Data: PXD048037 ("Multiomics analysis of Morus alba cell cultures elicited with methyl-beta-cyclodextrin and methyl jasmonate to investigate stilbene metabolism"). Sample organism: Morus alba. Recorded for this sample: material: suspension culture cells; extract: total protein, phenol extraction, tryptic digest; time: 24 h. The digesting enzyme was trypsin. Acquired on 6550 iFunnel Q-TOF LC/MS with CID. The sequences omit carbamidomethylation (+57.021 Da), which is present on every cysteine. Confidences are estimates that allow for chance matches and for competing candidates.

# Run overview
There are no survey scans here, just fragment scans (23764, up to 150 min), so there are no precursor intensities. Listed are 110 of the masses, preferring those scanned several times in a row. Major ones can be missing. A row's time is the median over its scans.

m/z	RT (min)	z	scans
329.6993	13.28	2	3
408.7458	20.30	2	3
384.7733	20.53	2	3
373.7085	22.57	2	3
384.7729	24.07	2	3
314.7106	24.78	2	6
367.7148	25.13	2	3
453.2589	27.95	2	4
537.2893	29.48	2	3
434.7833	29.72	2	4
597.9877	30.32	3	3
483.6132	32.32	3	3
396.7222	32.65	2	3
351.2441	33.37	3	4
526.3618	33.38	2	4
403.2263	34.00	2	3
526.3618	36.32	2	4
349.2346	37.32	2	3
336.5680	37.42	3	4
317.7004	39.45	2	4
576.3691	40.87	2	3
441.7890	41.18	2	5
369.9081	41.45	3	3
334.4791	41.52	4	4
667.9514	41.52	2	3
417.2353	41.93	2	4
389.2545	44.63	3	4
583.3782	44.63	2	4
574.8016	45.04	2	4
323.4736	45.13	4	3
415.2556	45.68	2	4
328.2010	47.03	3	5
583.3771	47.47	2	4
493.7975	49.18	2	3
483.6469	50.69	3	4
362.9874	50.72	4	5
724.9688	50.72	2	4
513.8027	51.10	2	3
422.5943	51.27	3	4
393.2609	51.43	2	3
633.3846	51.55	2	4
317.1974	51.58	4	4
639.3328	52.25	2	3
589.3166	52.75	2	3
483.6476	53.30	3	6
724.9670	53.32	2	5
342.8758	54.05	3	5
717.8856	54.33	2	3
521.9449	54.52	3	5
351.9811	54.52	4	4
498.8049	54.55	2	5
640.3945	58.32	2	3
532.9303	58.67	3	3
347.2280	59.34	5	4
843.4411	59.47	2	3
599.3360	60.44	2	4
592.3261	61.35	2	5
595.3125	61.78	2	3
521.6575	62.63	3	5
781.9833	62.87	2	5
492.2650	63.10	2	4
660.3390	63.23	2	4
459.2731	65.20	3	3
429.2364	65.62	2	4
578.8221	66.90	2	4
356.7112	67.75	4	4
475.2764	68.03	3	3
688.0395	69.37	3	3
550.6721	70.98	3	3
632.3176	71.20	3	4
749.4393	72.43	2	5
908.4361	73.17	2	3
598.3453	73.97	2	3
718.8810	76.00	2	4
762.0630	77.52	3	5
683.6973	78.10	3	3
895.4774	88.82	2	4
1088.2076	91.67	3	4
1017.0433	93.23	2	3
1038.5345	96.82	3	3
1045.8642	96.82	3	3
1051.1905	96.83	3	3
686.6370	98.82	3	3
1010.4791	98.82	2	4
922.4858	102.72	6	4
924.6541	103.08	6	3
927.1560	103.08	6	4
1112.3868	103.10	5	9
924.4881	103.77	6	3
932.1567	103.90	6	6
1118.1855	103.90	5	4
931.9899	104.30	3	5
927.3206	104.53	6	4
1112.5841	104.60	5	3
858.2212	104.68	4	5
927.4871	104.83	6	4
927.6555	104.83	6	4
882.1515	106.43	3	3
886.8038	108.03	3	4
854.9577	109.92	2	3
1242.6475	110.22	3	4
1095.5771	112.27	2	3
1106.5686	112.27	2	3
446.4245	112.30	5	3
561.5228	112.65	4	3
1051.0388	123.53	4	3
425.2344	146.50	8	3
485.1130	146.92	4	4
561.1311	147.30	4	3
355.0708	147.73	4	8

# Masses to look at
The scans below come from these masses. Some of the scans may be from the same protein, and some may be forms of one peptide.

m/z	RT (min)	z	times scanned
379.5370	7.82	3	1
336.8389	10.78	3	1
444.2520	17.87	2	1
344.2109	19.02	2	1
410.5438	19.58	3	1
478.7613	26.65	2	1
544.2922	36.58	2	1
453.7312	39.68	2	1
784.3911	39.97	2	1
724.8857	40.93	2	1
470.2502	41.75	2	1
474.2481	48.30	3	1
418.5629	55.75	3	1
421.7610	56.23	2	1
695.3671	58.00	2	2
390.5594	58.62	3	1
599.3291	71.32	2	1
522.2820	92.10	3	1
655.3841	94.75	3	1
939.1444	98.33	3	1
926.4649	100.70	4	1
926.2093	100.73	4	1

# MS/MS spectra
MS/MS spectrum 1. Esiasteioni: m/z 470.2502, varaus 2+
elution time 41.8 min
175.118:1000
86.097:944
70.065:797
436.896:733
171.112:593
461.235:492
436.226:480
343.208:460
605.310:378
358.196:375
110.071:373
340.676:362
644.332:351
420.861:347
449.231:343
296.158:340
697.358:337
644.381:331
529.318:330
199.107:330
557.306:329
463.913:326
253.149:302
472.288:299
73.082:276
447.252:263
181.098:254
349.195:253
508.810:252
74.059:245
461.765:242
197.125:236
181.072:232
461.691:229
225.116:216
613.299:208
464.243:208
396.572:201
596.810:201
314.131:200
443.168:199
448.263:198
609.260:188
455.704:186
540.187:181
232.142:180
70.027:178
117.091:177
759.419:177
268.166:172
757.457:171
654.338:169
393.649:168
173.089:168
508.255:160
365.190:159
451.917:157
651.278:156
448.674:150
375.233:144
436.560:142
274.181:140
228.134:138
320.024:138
Identified fragments:
- 175.118: y1
- 375.233: y3
- 472.288: y4
- 644.332: y6
- 296.158: b3
- 228.134: y4-NH3^2
- 697.358: y7-H2O
- 197.125: a2
- 268.166: a3
- 461.235: precursor-H2O^2
- 70.065: imm. P
- 86.097: imm. L/I
What it could be:
  (pyro)-QLADGPSIR | 0.99
From: Aminomethyltransferase (L484_014190, W9RJW9, Morus notabilis)

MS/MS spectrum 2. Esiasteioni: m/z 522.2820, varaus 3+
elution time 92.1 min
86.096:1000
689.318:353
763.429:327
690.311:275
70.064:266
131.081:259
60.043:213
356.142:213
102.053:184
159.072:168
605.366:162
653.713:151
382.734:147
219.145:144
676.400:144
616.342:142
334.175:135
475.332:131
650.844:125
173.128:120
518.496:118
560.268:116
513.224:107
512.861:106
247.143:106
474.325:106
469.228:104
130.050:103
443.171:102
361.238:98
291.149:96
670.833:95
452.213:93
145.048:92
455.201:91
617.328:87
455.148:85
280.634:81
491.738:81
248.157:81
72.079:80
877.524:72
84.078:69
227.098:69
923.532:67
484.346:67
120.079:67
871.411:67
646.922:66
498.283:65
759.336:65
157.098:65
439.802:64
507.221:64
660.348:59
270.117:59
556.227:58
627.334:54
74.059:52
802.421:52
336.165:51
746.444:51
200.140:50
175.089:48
Identified fragments: none made
What it could be: unassigned

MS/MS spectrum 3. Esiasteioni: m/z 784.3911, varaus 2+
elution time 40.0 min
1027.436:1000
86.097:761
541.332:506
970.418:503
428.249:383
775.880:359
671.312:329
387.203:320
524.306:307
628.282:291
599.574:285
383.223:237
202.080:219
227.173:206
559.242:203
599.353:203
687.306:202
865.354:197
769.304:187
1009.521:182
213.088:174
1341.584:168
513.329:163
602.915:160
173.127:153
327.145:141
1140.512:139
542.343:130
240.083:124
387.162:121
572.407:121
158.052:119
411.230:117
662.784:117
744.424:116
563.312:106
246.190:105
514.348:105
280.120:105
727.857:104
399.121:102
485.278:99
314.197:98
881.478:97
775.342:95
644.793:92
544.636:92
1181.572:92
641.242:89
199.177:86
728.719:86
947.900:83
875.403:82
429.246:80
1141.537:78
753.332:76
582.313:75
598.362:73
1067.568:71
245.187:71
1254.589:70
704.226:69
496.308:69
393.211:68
Identified fragments:
- 387.203: y3
- 559.242: y5
- 687.306: y7
- 970.418: y10
- 1027.436: y11
- 1140.512: y12
- 1254.589: y13
- 1341.584: y14
- 671.312: y14^2
- 727.857: y15^2
- 227.173: b2
- 428.249: b4
- 541.332: b5
- 598.362: b6
- 881.478: b9
- 1009.521: b11
- 1181.572: b13
- 662.784: y14-NH3^2
- 411.230: b4-NH3
- 524.306: b5-NH3
- 199.177: a2
- 775.880: precursor-NH3^2
- 202.080: int(SN)
- 213.088: int(DP)
- 86.097: imm. L/I
What it could be:
  ILSNIGPADGAGDPDR | 0.99
From: Proteasomal ubiquitin receptor ADRM1 (L484_008205, W9RVF6, Morus notabilis)

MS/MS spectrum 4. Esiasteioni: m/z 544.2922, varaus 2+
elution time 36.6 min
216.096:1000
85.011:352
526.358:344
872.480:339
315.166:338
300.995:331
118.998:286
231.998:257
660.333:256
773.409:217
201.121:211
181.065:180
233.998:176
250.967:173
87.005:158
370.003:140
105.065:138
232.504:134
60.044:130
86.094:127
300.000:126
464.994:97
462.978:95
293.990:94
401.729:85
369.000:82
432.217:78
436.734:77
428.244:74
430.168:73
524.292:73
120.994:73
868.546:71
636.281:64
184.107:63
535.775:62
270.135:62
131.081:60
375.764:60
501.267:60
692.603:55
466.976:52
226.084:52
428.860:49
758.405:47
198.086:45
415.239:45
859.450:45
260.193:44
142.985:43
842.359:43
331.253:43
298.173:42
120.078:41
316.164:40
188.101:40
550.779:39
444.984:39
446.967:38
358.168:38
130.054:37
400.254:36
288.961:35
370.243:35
Identified fragments:
- 432.217: y3
- 660.333: y5
- 773.409: y6
- 872.480: y7
- 436.734: y7^2
- 216.096: b2
- 315.166: b3
- 428.244: b4
- 198.086: b2-H2O
- 60.044: a1
- 188.101: a2
- 400.254: a4
- 535.775: precursor-NH3^2
- 86.094: imm. L/I
What it could be:
  SQVLDLEQR | 0.95
From: Uncharacterized protein (L484_009331, W9R374, Morus notabilis)

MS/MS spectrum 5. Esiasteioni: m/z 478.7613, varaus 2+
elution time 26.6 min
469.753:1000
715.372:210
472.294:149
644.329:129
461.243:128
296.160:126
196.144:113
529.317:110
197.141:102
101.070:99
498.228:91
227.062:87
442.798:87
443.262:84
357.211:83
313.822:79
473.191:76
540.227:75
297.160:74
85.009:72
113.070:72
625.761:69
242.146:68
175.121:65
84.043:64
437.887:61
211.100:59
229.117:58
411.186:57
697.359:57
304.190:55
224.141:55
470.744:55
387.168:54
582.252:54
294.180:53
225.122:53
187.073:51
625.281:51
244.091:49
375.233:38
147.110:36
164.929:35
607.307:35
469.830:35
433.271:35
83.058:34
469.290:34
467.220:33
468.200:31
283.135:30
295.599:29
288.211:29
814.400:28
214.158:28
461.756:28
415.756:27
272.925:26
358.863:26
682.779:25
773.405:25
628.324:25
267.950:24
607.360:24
Against scan 1, the neutral mass is about 17.02 Da heavier. The peaks in common include scan 1's y1, y3, y4 and y6.
Identified fragments:
- 175.121: y1
- 375.233: y3
- 472.294: y4
- 529.317: y5
- 644.329: y6
- 715.372: y7
- 242.146: b2
- 697.359: y7-H2O
- 224.141: b2-H2O
- 225.122: b2-NH3
- 296.160: b3-NH3
- 411.186: b4-NH3
- 467.220: b5-H2O
- 468.200: b5-NH3
- 101.070: a1
- 214.158: a2
- 469.753: precursor-H2O^2
- 187.073: int(AD)
- 244.091: int(ADG)
- 84.043: imm. Q-NH3
What it could be:
  QLADGPSIR | 0.99
From: Aminomethyltransferase (L484_014190, W9RJW9, Morus notabilis)

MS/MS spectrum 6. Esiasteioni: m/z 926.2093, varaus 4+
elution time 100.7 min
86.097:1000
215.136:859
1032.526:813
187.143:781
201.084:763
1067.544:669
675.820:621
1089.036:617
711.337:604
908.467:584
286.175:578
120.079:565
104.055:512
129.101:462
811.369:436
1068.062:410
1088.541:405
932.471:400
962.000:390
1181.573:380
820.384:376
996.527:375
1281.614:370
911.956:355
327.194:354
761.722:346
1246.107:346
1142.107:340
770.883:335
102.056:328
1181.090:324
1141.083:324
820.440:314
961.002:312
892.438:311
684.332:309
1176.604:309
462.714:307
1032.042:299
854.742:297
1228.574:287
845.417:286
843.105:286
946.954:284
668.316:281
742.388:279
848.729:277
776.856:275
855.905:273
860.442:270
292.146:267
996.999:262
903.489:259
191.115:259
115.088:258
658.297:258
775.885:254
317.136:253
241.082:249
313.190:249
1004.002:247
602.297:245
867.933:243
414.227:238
Identified fragments:
- 775.885: y14^2
- 867.933: y16^2
- 961.002: y18^2
- 996.527: y19^2
- 1032.042: y20^2
- 1067.544: y21^2
- 1141.083: y22^2
- 1176.604: y23^2
- 908.467: b8
- 675.820: b12^2
- 711.337: b13^2
- 820.384: b15^2
- 855.905: b16^2
- 129.101: y1-H2O
- 602.297: b11-H2O^2
- 86.097: imm. L/I
- 104.055: imm. M
- 120.079: imm. F
What it could be:
  TTNLPHMLPSEEAFAAAVSALGIENKDDVVVYDGK | 0.90
From: Sulfurtransferase (L484_003021, W9R534, Morus notabilis)

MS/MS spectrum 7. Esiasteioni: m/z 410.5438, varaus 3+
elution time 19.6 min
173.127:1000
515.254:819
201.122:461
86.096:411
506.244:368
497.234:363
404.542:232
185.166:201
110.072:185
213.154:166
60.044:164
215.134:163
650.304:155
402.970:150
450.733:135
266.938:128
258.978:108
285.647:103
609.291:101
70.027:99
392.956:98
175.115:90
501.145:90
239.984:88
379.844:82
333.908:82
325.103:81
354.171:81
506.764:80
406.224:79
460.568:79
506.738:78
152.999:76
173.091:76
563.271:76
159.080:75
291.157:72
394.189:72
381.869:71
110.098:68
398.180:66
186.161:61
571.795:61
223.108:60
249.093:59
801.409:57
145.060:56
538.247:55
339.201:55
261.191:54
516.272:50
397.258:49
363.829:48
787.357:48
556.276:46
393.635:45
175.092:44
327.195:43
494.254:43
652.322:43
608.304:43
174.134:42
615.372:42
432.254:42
Identified fragments:
- 563.271: y5
- 650.304: y6
- 787.357: y7
- 394.189: y7^2
- 450.733: y8^2
- 515.254: y9^2
- 571.795: y10^2
- 201.122: b2
- 506.244: y9-H2O^2
- 506.738: y9-NH3^2
- 60.044: a1
- 173.127: a2
- 404.542: precursor-H2O^3
- 173.091: int(AT)
- 86.096: imm. L/I
- 110.072: imm. H
What it could be:
  SIELHSATESR | 0.99
From: Uncharacterized protein (L484_009331, W9R374, Morus notabilis)

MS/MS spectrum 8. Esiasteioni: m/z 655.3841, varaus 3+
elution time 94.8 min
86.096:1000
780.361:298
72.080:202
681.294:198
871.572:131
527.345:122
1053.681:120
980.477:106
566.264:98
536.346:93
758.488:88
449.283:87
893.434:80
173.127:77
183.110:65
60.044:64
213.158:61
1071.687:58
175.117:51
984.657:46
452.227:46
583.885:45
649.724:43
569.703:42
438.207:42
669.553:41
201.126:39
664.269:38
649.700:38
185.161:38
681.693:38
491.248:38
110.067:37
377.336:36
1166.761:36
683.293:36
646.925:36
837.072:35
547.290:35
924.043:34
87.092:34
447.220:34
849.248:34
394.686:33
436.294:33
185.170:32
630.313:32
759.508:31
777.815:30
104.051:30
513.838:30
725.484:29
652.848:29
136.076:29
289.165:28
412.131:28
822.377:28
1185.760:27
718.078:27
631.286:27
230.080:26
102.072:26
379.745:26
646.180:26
Identified fragments:
- 175.117: y1
- 289.165: y2
- 452.227: y3
- 566.264: y4
- 681.294: y5
- 780.361: y6
- 893.434: y7
- 447.220: y7^2
- 980.477: y8
- 547.290: y9^2
- 213.158: b2
- 449.283: b4
- 758.488: b7
- 379.745: b7^2
- 871.572: b8
- 436.294: b8^2
- 984.657: b9
- 1071.687: b10
- 536.346: b10^2
- 664.269: y5-NH3
- 924.043: y16-H2O^2
- 1053.681: b10-H2O
- 527.345: b10-H2O^2
- 1166.761: b11-H2O
- 583.885: b11-H2O^2
- 185.161: a2
- 649.700: precursor-NH3^3
- 60.044: imm. S
- 72.080: imm. V
- 86.096: imm. L/I
- 136.076: imm. Y
What it could be:
  VIVHPLVLLSIVDNYNR | 0.99
From: Putative 26S proteasome non-ATPase regulatory subunit 7 (L484_026375, W9R630, Morus notabilis)

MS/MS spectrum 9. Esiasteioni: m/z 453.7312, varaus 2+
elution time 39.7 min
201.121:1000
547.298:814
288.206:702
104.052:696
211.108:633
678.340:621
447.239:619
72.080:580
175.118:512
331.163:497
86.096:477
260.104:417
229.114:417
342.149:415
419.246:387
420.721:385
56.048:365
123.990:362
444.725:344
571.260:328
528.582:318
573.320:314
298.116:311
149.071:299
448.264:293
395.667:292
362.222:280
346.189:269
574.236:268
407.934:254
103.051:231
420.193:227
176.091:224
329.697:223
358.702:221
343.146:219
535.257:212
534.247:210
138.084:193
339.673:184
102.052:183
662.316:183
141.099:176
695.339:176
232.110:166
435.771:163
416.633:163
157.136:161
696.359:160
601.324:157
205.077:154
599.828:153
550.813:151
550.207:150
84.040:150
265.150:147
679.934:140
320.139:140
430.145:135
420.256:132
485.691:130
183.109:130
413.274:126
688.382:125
Identified fragments:
- 175.118: y1
- 288.206: y2
- 419.246: y3
- 547.298: y4
- 678.340: y5
- 339.673: y5^2
- 229.114: b2
- 331.163: y5-NH3^2
- 211.108: b2-H2O
- 342.149: b3-H2O
- 201.121: a2
- 444.725: precursor-H2O^2
- 232.110: int(MQ-CO)
- 260.104: int(MQ)
- 72.080: imm. V
- 86.096: imm. L/I
- 104.052: imm. M
What it could be:
  EVMQMLR | 0.98
From: Protein TOC75-3 (L484_025292, W9S4Z7, Morus notabilis)

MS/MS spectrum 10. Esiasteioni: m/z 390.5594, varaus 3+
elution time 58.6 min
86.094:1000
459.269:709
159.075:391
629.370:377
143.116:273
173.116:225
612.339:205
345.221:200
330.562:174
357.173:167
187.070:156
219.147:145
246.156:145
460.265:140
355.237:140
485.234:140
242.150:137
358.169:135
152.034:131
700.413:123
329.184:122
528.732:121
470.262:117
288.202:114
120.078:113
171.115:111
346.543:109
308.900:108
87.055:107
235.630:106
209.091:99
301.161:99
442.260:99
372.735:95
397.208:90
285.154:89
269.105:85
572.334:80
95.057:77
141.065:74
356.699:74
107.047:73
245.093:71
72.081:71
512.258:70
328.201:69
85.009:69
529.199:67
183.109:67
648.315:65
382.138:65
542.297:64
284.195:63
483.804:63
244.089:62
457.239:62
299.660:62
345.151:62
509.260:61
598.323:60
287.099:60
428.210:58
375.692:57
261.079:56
Identified fragments:
- 246.156: y2
- 345.221: y3
- 173.116: y3^2
- 459.269: y4
- 629.370: y6
- 700.413: y7
- 187.070: b2
- 244.089: b3
- 357.173: b4
- 470.262: b5
- 598.323: b7
- 328.201: y3-NH3
- 612.339: y6-NH3
- 159.075: a2
- 329.184: a4
- 242.150: int(AGI)
- 284.195: int(GII)
- 285.154: int(GLN)
- 72.081: imm. V
- 86.094: imm. L/I
- 87.055: imm. N
What it could be:
  DAGIIAGLNVAR | 0.99
From: Luminal-binding protein 5 (L484_007819, W9RWI9, Morus notabilis)

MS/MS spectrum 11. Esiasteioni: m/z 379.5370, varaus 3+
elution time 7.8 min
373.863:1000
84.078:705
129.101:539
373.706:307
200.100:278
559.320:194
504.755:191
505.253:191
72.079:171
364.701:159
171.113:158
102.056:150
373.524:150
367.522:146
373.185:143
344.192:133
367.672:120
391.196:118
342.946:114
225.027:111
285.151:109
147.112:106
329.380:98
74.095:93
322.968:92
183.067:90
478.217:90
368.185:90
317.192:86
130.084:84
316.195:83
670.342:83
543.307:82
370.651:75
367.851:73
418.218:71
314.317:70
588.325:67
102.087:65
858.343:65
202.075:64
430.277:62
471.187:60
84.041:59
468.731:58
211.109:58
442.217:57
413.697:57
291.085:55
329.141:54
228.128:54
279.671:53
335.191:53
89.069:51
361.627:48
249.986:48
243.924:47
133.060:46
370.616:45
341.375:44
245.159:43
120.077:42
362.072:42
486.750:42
Identified fragments:
- 147.112: y1
- 316.195: y5^2
- 373.706: y6^2
- 504.755: y8^2
- 391.196: b3
- 129.101: y1-H2O
- 130.084: y1-NH3
- 364.701: y6-H2O^2
- 373.185: b3-H2O
- 486.750: b8-H2O^2
- 373.863: precursor-NH3^3
- 72.079: imm. V
- 102.056: imm. E
- 505.253: y8^2+i
What it could be:
  KFDDKEVQK | 0.90
From: Luminal-binding protein 5 (L484_007819, W9RWI9, Morus notabilis)

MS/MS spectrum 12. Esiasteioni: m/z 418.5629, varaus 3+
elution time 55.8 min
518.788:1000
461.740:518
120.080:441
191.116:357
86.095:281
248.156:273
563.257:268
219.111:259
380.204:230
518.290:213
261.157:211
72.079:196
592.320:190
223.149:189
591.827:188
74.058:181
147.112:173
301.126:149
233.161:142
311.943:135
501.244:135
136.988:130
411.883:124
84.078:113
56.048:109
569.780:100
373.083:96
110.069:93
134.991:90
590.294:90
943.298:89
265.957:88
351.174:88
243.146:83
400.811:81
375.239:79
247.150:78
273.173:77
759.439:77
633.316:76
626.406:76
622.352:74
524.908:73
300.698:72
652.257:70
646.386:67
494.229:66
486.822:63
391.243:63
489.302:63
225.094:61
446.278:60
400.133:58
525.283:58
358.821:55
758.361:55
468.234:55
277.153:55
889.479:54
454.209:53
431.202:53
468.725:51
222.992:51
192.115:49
Identified fragments:
- 147.112: y1
- 248.156: y2
- 622.352: y5
- 380.204: y6^2
- 461.740: y7^2
- 518.290: y8^2
- 591.827: y9^2
- 219.111: b2
- 191.116: a2
- 86.095: imm. L/I
- 110.069: imm. H
- 120.080: imm. F
What it could be:
  AFIYHNFLTK | 0.99
From: procollagen-proline 4-dioxygenase (L484_026616, W9SCS8, Morus notabilis)

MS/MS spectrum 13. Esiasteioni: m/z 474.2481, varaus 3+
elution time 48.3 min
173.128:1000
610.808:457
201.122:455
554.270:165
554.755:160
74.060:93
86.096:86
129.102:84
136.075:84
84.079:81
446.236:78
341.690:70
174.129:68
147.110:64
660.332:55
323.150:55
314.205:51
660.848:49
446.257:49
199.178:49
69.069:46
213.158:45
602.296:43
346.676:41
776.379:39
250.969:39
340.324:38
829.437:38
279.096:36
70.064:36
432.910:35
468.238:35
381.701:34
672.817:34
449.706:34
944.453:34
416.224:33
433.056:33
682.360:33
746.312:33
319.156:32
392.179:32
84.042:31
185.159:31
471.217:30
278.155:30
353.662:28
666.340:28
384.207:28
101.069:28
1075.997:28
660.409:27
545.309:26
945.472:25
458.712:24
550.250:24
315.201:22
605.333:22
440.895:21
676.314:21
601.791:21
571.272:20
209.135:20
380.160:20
Identified fragments:
- 147.110: y1
- 74.060: y1^2
- 446.236: y5
- 545.309: y6
- 682.360: y7
- 341.690: y7^2
- 829.437: y8
- 944.453: y9
- 554.270: y10^2
- 610.808: y11^2
- 660.332: y12^2
- 201.122: b2
- 314.205: b3
- 129.102: y1-H2O
- 601.791: y11-H2O^2
- 602.296: y11-NH3^2
- 173.128: a2
- 468.238: precursor-H2O^3
- 213.158: int(VL)
- 279.096: int(YD)
- 392.179: int(LYD)
- 84.079: imm. K-NH3
- 86.096: imm. L/I
- 136.075: imm. Y
- 174.129: a2+i
What it could be:
  TVLYDFHVANGGK | 0.99
From: Aminomethyltransferase (L484_014190, W9RJW9, Morus notabilis)

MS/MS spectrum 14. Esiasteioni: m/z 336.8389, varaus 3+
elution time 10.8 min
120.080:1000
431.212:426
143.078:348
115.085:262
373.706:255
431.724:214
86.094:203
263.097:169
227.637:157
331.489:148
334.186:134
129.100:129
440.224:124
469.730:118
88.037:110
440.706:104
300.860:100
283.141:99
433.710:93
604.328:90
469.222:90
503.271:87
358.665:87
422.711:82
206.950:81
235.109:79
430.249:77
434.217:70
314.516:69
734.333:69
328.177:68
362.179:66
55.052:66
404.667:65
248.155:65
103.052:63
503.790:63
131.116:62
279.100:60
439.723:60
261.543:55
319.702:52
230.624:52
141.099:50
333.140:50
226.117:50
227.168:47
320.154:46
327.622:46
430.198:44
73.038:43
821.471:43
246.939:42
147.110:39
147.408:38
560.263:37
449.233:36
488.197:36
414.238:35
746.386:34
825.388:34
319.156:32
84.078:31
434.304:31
Identified fragments:
- 147.110: y1
- 373.706: y6^2
- 431.212: y7^2
- 734.333: b6
- 422.711: y7-NH3^2
- 358.665: b6-H2O^2
- 235.109: a2
- 488.197: int(DDKE)
- 120.080: imm. F
What it could be:
  FDDKEVQK | 0.85
From: Luminal-binding protein 5 (L484_007819, W9RWI9, Morus notabilis)

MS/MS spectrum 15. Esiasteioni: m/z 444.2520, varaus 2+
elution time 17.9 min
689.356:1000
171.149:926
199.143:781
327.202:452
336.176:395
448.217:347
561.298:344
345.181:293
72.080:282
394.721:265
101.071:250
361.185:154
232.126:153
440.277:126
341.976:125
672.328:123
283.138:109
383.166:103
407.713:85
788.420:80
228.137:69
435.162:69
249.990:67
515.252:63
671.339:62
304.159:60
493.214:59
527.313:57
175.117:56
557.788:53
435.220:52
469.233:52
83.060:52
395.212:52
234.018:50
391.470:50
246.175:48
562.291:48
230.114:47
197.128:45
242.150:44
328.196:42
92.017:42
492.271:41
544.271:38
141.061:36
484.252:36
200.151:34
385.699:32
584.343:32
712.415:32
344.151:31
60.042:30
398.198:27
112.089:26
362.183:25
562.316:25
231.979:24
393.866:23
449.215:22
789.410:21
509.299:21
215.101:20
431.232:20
Identified fragments:
- 175.117: y1
- 304.159: y2
- 361.185: y3
- 448.217: y4
- 561.298: y5
- 228.137: b2
- 327.202: b3
- 527.313: b5
- 584.343: b6
- 344.151: y3-NH3
- 544.271: y5-NH3
- 509.299: b5-H2O
- 72.080: imm. V
What it could be:
  NLVLSGER | 0.99
From: UDP-sulfoquinovose synthase (L484_019496, W9RBN3, Morus notabilis)

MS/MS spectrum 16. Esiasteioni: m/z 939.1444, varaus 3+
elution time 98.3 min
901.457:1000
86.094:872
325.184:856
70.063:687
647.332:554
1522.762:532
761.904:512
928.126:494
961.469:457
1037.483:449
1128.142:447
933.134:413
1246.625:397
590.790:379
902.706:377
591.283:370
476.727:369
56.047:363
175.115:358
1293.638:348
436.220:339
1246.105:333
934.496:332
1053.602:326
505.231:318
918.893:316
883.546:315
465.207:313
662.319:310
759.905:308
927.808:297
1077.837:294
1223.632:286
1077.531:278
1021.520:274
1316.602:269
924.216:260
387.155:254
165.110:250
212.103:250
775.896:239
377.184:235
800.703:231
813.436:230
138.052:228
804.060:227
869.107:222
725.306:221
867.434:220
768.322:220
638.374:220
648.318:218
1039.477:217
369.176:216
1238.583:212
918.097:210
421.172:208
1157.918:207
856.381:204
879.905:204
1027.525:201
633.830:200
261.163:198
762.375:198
Identified fragments:
- 377.184: y3
- 662.319: y6
- 1037.483: y9
- 1522.762: y14
- 1246.105: y22^2
- 212.103: b2
- 325.184: b3
- 590.790: b10^2
- 1293.638: b11
- 647.332: b11^2
- 1027.525: y19-NH3^2
- 436.220: b4-NH3
- 856.381: b7-NH3
- 933.134: precursor-H2O^3
- 421.172: int(QEY)
- 70.063: imm. P
- 86.094: imm. L/I
What it could be:
  NPIQEYQVAHIPGALFFDIDGISDR | 0.90
From: Sulfurtransferase (L484_003021, W9R534, Morus notabilis)

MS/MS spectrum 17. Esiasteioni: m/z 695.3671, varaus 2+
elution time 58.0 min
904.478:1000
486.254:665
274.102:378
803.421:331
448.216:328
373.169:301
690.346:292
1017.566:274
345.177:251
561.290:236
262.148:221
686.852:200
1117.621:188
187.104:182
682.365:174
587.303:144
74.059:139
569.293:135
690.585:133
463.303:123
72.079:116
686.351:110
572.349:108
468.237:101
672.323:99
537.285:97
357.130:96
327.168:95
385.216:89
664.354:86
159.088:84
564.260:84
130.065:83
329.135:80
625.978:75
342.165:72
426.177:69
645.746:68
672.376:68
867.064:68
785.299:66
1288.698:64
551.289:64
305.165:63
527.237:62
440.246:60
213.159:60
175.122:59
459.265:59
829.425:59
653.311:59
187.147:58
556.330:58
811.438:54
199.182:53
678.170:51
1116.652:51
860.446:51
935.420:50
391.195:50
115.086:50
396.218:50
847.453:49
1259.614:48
Identified fragments:
- 175.122: y1
- 690.346: y6
- 803.421: y7
- 904.478: y8
- 1017.566: y9
- 373.169: b3
- 486.254: b4
- 587.303: b5
- 468.237: b4-H2O
- 569.293: b5-H2O
- 682.365: b6-H2O
- 345.177: a3
- 686.351: precursor-H2O^2
- 686.852: precursor-NH3^2
- 74.059: imm. T
What it could be:
  (fo)-SEKITITNDKGR | 0.40
From: Luminal-binding protein 5 (L484_007819, W9RWI9, Morus notabilis), if the peptide is right

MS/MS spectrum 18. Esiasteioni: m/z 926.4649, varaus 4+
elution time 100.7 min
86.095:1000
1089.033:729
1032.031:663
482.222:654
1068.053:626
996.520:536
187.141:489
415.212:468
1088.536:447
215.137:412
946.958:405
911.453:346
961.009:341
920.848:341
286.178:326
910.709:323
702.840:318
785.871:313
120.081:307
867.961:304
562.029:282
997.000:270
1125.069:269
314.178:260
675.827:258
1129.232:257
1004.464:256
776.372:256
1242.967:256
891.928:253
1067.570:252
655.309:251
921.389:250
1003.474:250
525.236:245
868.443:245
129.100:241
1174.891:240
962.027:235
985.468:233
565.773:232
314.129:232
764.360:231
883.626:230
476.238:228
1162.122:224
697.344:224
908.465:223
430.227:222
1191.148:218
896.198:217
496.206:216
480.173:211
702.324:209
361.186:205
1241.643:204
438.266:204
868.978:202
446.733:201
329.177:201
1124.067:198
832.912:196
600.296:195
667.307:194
Identified fragments:
- 482.222: y4
- 867.961: y16^2
- 911.453: y17^2
- 961.009: y18^2
- 996.520: y19^2
- 1032.031: y20^2
- 1067.570: y21^2
- 1129.232: y32^3
- 430.227: b4
- 908.465: b8
- 675.827: b12^2
- 667.307: b12-NH3^2
- 702.324: b13-H2O^2
- 702.840: b13-NH3^2
- 776.372: b14-NH3^2
- 361.186: int(AFAA)
- 86.095: imm. L/I
- 120.081: imm. F
What it could be:
  TTNLPHMLPSEEAFAAAVSALGIENKDDVVVYDGK selected as M+1 | 0.55
  TTNLPHMLPSEEAFAAAVSALGIEN(deam)KDDVVVYDGK | 0.10
The 1 Da shift has two readings: isotope or deamidation.
From: Sulfurtransferase (L484_003021, W9R534, Morus notabilis), if the peptide is right

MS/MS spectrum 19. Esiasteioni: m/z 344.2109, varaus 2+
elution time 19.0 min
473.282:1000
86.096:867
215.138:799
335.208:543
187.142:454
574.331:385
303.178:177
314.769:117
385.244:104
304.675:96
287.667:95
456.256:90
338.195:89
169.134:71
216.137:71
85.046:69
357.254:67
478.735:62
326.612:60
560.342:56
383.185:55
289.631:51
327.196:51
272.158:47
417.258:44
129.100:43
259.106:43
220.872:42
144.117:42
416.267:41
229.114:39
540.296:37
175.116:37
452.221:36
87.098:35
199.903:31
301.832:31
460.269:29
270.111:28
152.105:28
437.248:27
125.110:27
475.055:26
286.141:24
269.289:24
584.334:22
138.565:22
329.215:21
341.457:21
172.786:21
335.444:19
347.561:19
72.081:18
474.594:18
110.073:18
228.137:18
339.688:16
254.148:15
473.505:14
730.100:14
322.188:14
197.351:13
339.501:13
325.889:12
Identified fragments:
- 175.116: y1
- 303.178: y3
- 416.267: y4
- 473.282: y5
- 574.331: y6
- 287.667: y6^2
- 215.138: b2
- 272.158: b3
- 385.244: b4
- 456.256: y5-NH3
- 254.148: b3-H2O
- 187.142: a2
- 335.208: precursor-H2O^2
- 86.096: imm. L/I
- 87.098: imm. L/I+i
What it could be:
  LTGLGAR | 0.90
From: Aminomethyltransferase (L484_014190, W9RJW9, Morus notabilis)

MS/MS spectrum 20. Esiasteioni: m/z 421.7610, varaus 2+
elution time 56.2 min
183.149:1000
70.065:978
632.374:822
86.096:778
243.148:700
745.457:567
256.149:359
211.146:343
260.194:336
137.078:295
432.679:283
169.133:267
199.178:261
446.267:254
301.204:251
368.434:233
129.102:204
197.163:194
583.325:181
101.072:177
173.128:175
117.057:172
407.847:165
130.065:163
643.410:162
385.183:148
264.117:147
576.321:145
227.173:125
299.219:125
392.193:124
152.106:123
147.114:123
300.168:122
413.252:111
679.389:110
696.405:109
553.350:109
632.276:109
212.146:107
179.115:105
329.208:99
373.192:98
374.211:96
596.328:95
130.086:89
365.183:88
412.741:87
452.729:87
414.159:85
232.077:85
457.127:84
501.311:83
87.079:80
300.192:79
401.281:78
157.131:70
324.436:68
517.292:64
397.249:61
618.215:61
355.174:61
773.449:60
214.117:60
Identified fragments:
- 147.114: y1
- 260.194: y2
- 446.267: y3
- 632.374: y5
- 745.457: y6
- 211.146: b2
- 397.249: b4
- 583.325: b5
- 696.405: b6
- 129.102: y1-H2O
- 130.086: y1-NH3
- 183.149: a2
- 413.252: precursor-NH3^2
- 300.168: int(WI)
- 300.192: int(ISV)
- 70.065: imm. P
- 86.096: imm. L/I
What it could be:
  PISVWIK | 0.90
From: Dienelactone hydrolase domain-containing protein (L484_010049, W9RL70, Morus notabilis)

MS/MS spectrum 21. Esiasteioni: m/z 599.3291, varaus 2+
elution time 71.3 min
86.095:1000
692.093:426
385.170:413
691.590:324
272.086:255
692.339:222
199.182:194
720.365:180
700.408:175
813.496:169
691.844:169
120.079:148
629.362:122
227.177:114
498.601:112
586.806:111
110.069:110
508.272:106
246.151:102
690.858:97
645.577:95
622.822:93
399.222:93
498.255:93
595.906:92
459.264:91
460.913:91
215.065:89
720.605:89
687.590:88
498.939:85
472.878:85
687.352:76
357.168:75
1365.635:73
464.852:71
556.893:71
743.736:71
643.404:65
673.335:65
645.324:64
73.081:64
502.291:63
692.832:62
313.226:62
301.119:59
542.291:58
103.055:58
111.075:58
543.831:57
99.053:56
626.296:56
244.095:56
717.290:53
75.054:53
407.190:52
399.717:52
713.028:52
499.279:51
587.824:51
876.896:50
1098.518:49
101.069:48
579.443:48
Compared with scan 10, this peptide measures about 27.99 Da heavier. The peaks in common include that scan's y2, y4, y6 and y7. Shifted by that mass: scan 10's b4 to 385.170, b5 to 498.255.
Identified fragments:
- 246.151: y2
- 459.264: y4
- 629.362: y6
- 700.408: y7
- 813.496: y8
- 215.065: b2
- 272.086: b3
- 385.170: b4
- 498.255: b5
- 244.095: a3
- 86.095: imm. L/I
What it could be:
  (fo)-DAGIIAGLNVAR | 0.85
From: Luminal-binding protein 5 (L484_007819, W9RWI9, Morus notabilis)

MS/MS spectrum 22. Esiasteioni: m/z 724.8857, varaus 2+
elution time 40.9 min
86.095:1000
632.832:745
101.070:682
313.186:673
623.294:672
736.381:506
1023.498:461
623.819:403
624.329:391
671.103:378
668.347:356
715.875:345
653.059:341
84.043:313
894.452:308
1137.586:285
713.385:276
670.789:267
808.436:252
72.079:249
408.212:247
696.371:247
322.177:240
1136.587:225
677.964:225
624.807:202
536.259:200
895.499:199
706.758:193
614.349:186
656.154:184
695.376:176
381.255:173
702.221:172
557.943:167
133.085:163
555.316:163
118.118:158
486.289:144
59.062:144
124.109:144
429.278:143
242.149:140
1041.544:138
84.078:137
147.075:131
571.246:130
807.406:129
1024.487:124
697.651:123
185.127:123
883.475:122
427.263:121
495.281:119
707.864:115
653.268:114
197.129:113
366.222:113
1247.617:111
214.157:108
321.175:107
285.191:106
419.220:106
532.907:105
Identified fragments:
- 321.175: y3
- 408.212: y4
- 536.259: y5
- 623.294: y6
- 736.381: y7
- 807.406: y8
- 894.452: y9
- 1023.498: y10
- 1136.587: y11
- 632.832: y12^2
- 668.347: y13^2
- 185.127: b2
- 313.186: b3
- 555.316: b5
- 713.385: b7
- 1041.544: b10
- 1247.617: y12-NH3
- 623.819: y12-H2O^2
- 624.329: b6-H2O
- 695.376: b7-H2O
- 895.499: b9-H2O
- 285.191: a3
- 715.875: precursor-H2O^2
- 214.157: int(QL-CO)
- 242.149: int(QL)
- 84.043: imm. E-H2O
- 86.095: imm. L/I
- 101.070: imm. Q
- 1137.586: y11+i
What it could be:
  IAQLESALSQSSSK | 0.99
From: Uncharacterized protein (L484_009331, W9R374, Morus notabilis)

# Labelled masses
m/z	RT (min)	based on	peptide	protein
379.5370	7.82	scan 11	KFDDKEVQK	Luminal-binding protein 5 (W9RWI9)
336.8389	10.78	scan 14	FDDKEVQK	Luminal-binding protein 5 (W9RWI9)
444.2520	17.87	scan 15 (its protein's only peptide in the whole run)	NLVLSGER	UDP-sulfoquinovose synthase (W9RBN3) (rests on one peptide)
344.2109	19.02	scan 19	LTGLGAR	Aminomethyltransferase (W9RJW9)
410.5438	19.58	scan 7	SIELHSATESR	Uncharacterized protein (W9R374)
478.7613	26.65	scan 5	QLADGPSIR	Aminomethyltransferase (W9RJW9)
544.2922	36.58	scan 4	SQVLDLEQR	Uncharacterized protein (W9R374)
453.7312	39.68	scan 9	EVMQMLR	Protein TOC75-3 (W9S4Z7)
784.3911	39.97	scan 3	ILSNIGPADGAGDPDR	Proteasomal ubiquitin receptor ADRM1 (W9RVF6)
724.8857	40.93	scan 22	IAQLESALSQSSSK	Uncharacterized protein (W9R374)
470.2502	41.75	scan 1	(pyro)-QLADGPSIR	Aminomethyltransferase (W9RJW9)
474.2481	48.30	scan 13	TVLYDFHVANGGK	Aminomethyltransferase (W9RJW9)
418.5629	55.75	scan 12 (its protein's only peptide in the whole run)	AFIYHNFLTK	procollagen-proline 4-dioxygenase (W9SCS8) (rests on one peptide)
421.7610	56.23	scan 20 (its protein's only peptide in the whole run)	PISVWIK	Dienelactone hydrolase domain-containing protein (W9RL70) (rests on one peptide)
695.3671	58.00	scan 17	(fo)-SEKITITNDKGR (only a guess)	Luminal-binding protein 5 (W9RWI9), if the peptide is right
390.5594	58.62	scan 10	DAGIIAGLNVAR	Luminal-binding protein 5 (W9RWI9)
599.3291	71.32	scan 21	(fo)-DAGIIAGLNVAR	Luminal-binding protein 5 (W9RWI9)
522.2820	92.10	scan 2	unassigned	-
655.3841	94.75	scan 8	VIVHPLVLLSIVDNYNR	Putative 26S proteasome non-ATPase regulatory subunit 7 (W9R630)
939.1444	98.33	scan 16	NPIQEYQVAHIPGALFFDIDGISDR	Sulfurtransferase (W9R534)
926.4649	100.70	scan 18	TTNLPHMLPSEEAFAAAVSALGIENKDDVVVYDGK selected as M+1 (uncertain)	Sulfurtransferase (W9R534), if the peptide is right
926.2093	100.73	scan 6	TTNLPHMLPSEEAFAAAVSALGIENKDDVVVYDGK	Sulfurtransferase (W9R534)

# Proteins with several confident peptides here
- Scans 1, 5, 13 and 19: 3 peptides of Aminomethyltransferase (L484_014190, W9RJW9, Morus notabilis). These scans cover residues 38-50, 259-265 and 315-323 of its 407 residues.
- Scans 4, 7 and 22: 3 peptides of Uncharacterized protein (L484_009331, W9R374, Morus notabilis). These scans cover residues 303-311, 571-584 and 949-959 of its 1381 residues.
- Scans 6 and 16: 2 peptides of Sulfurtransferase (L484_003021, W9R534, Morus notabilis). These scans cover residues 112-171 of its 378 residues. Scan 18 may belong here too.
- Scans 10, 11, 14 and 21: 3 peptides of Luminal-binding protein 5 (L484_007819, W9RWI9, Morus notabilis). These scans cover residues 109-117 and 193-204 of its 667 residues. Scan 17 may belong here too.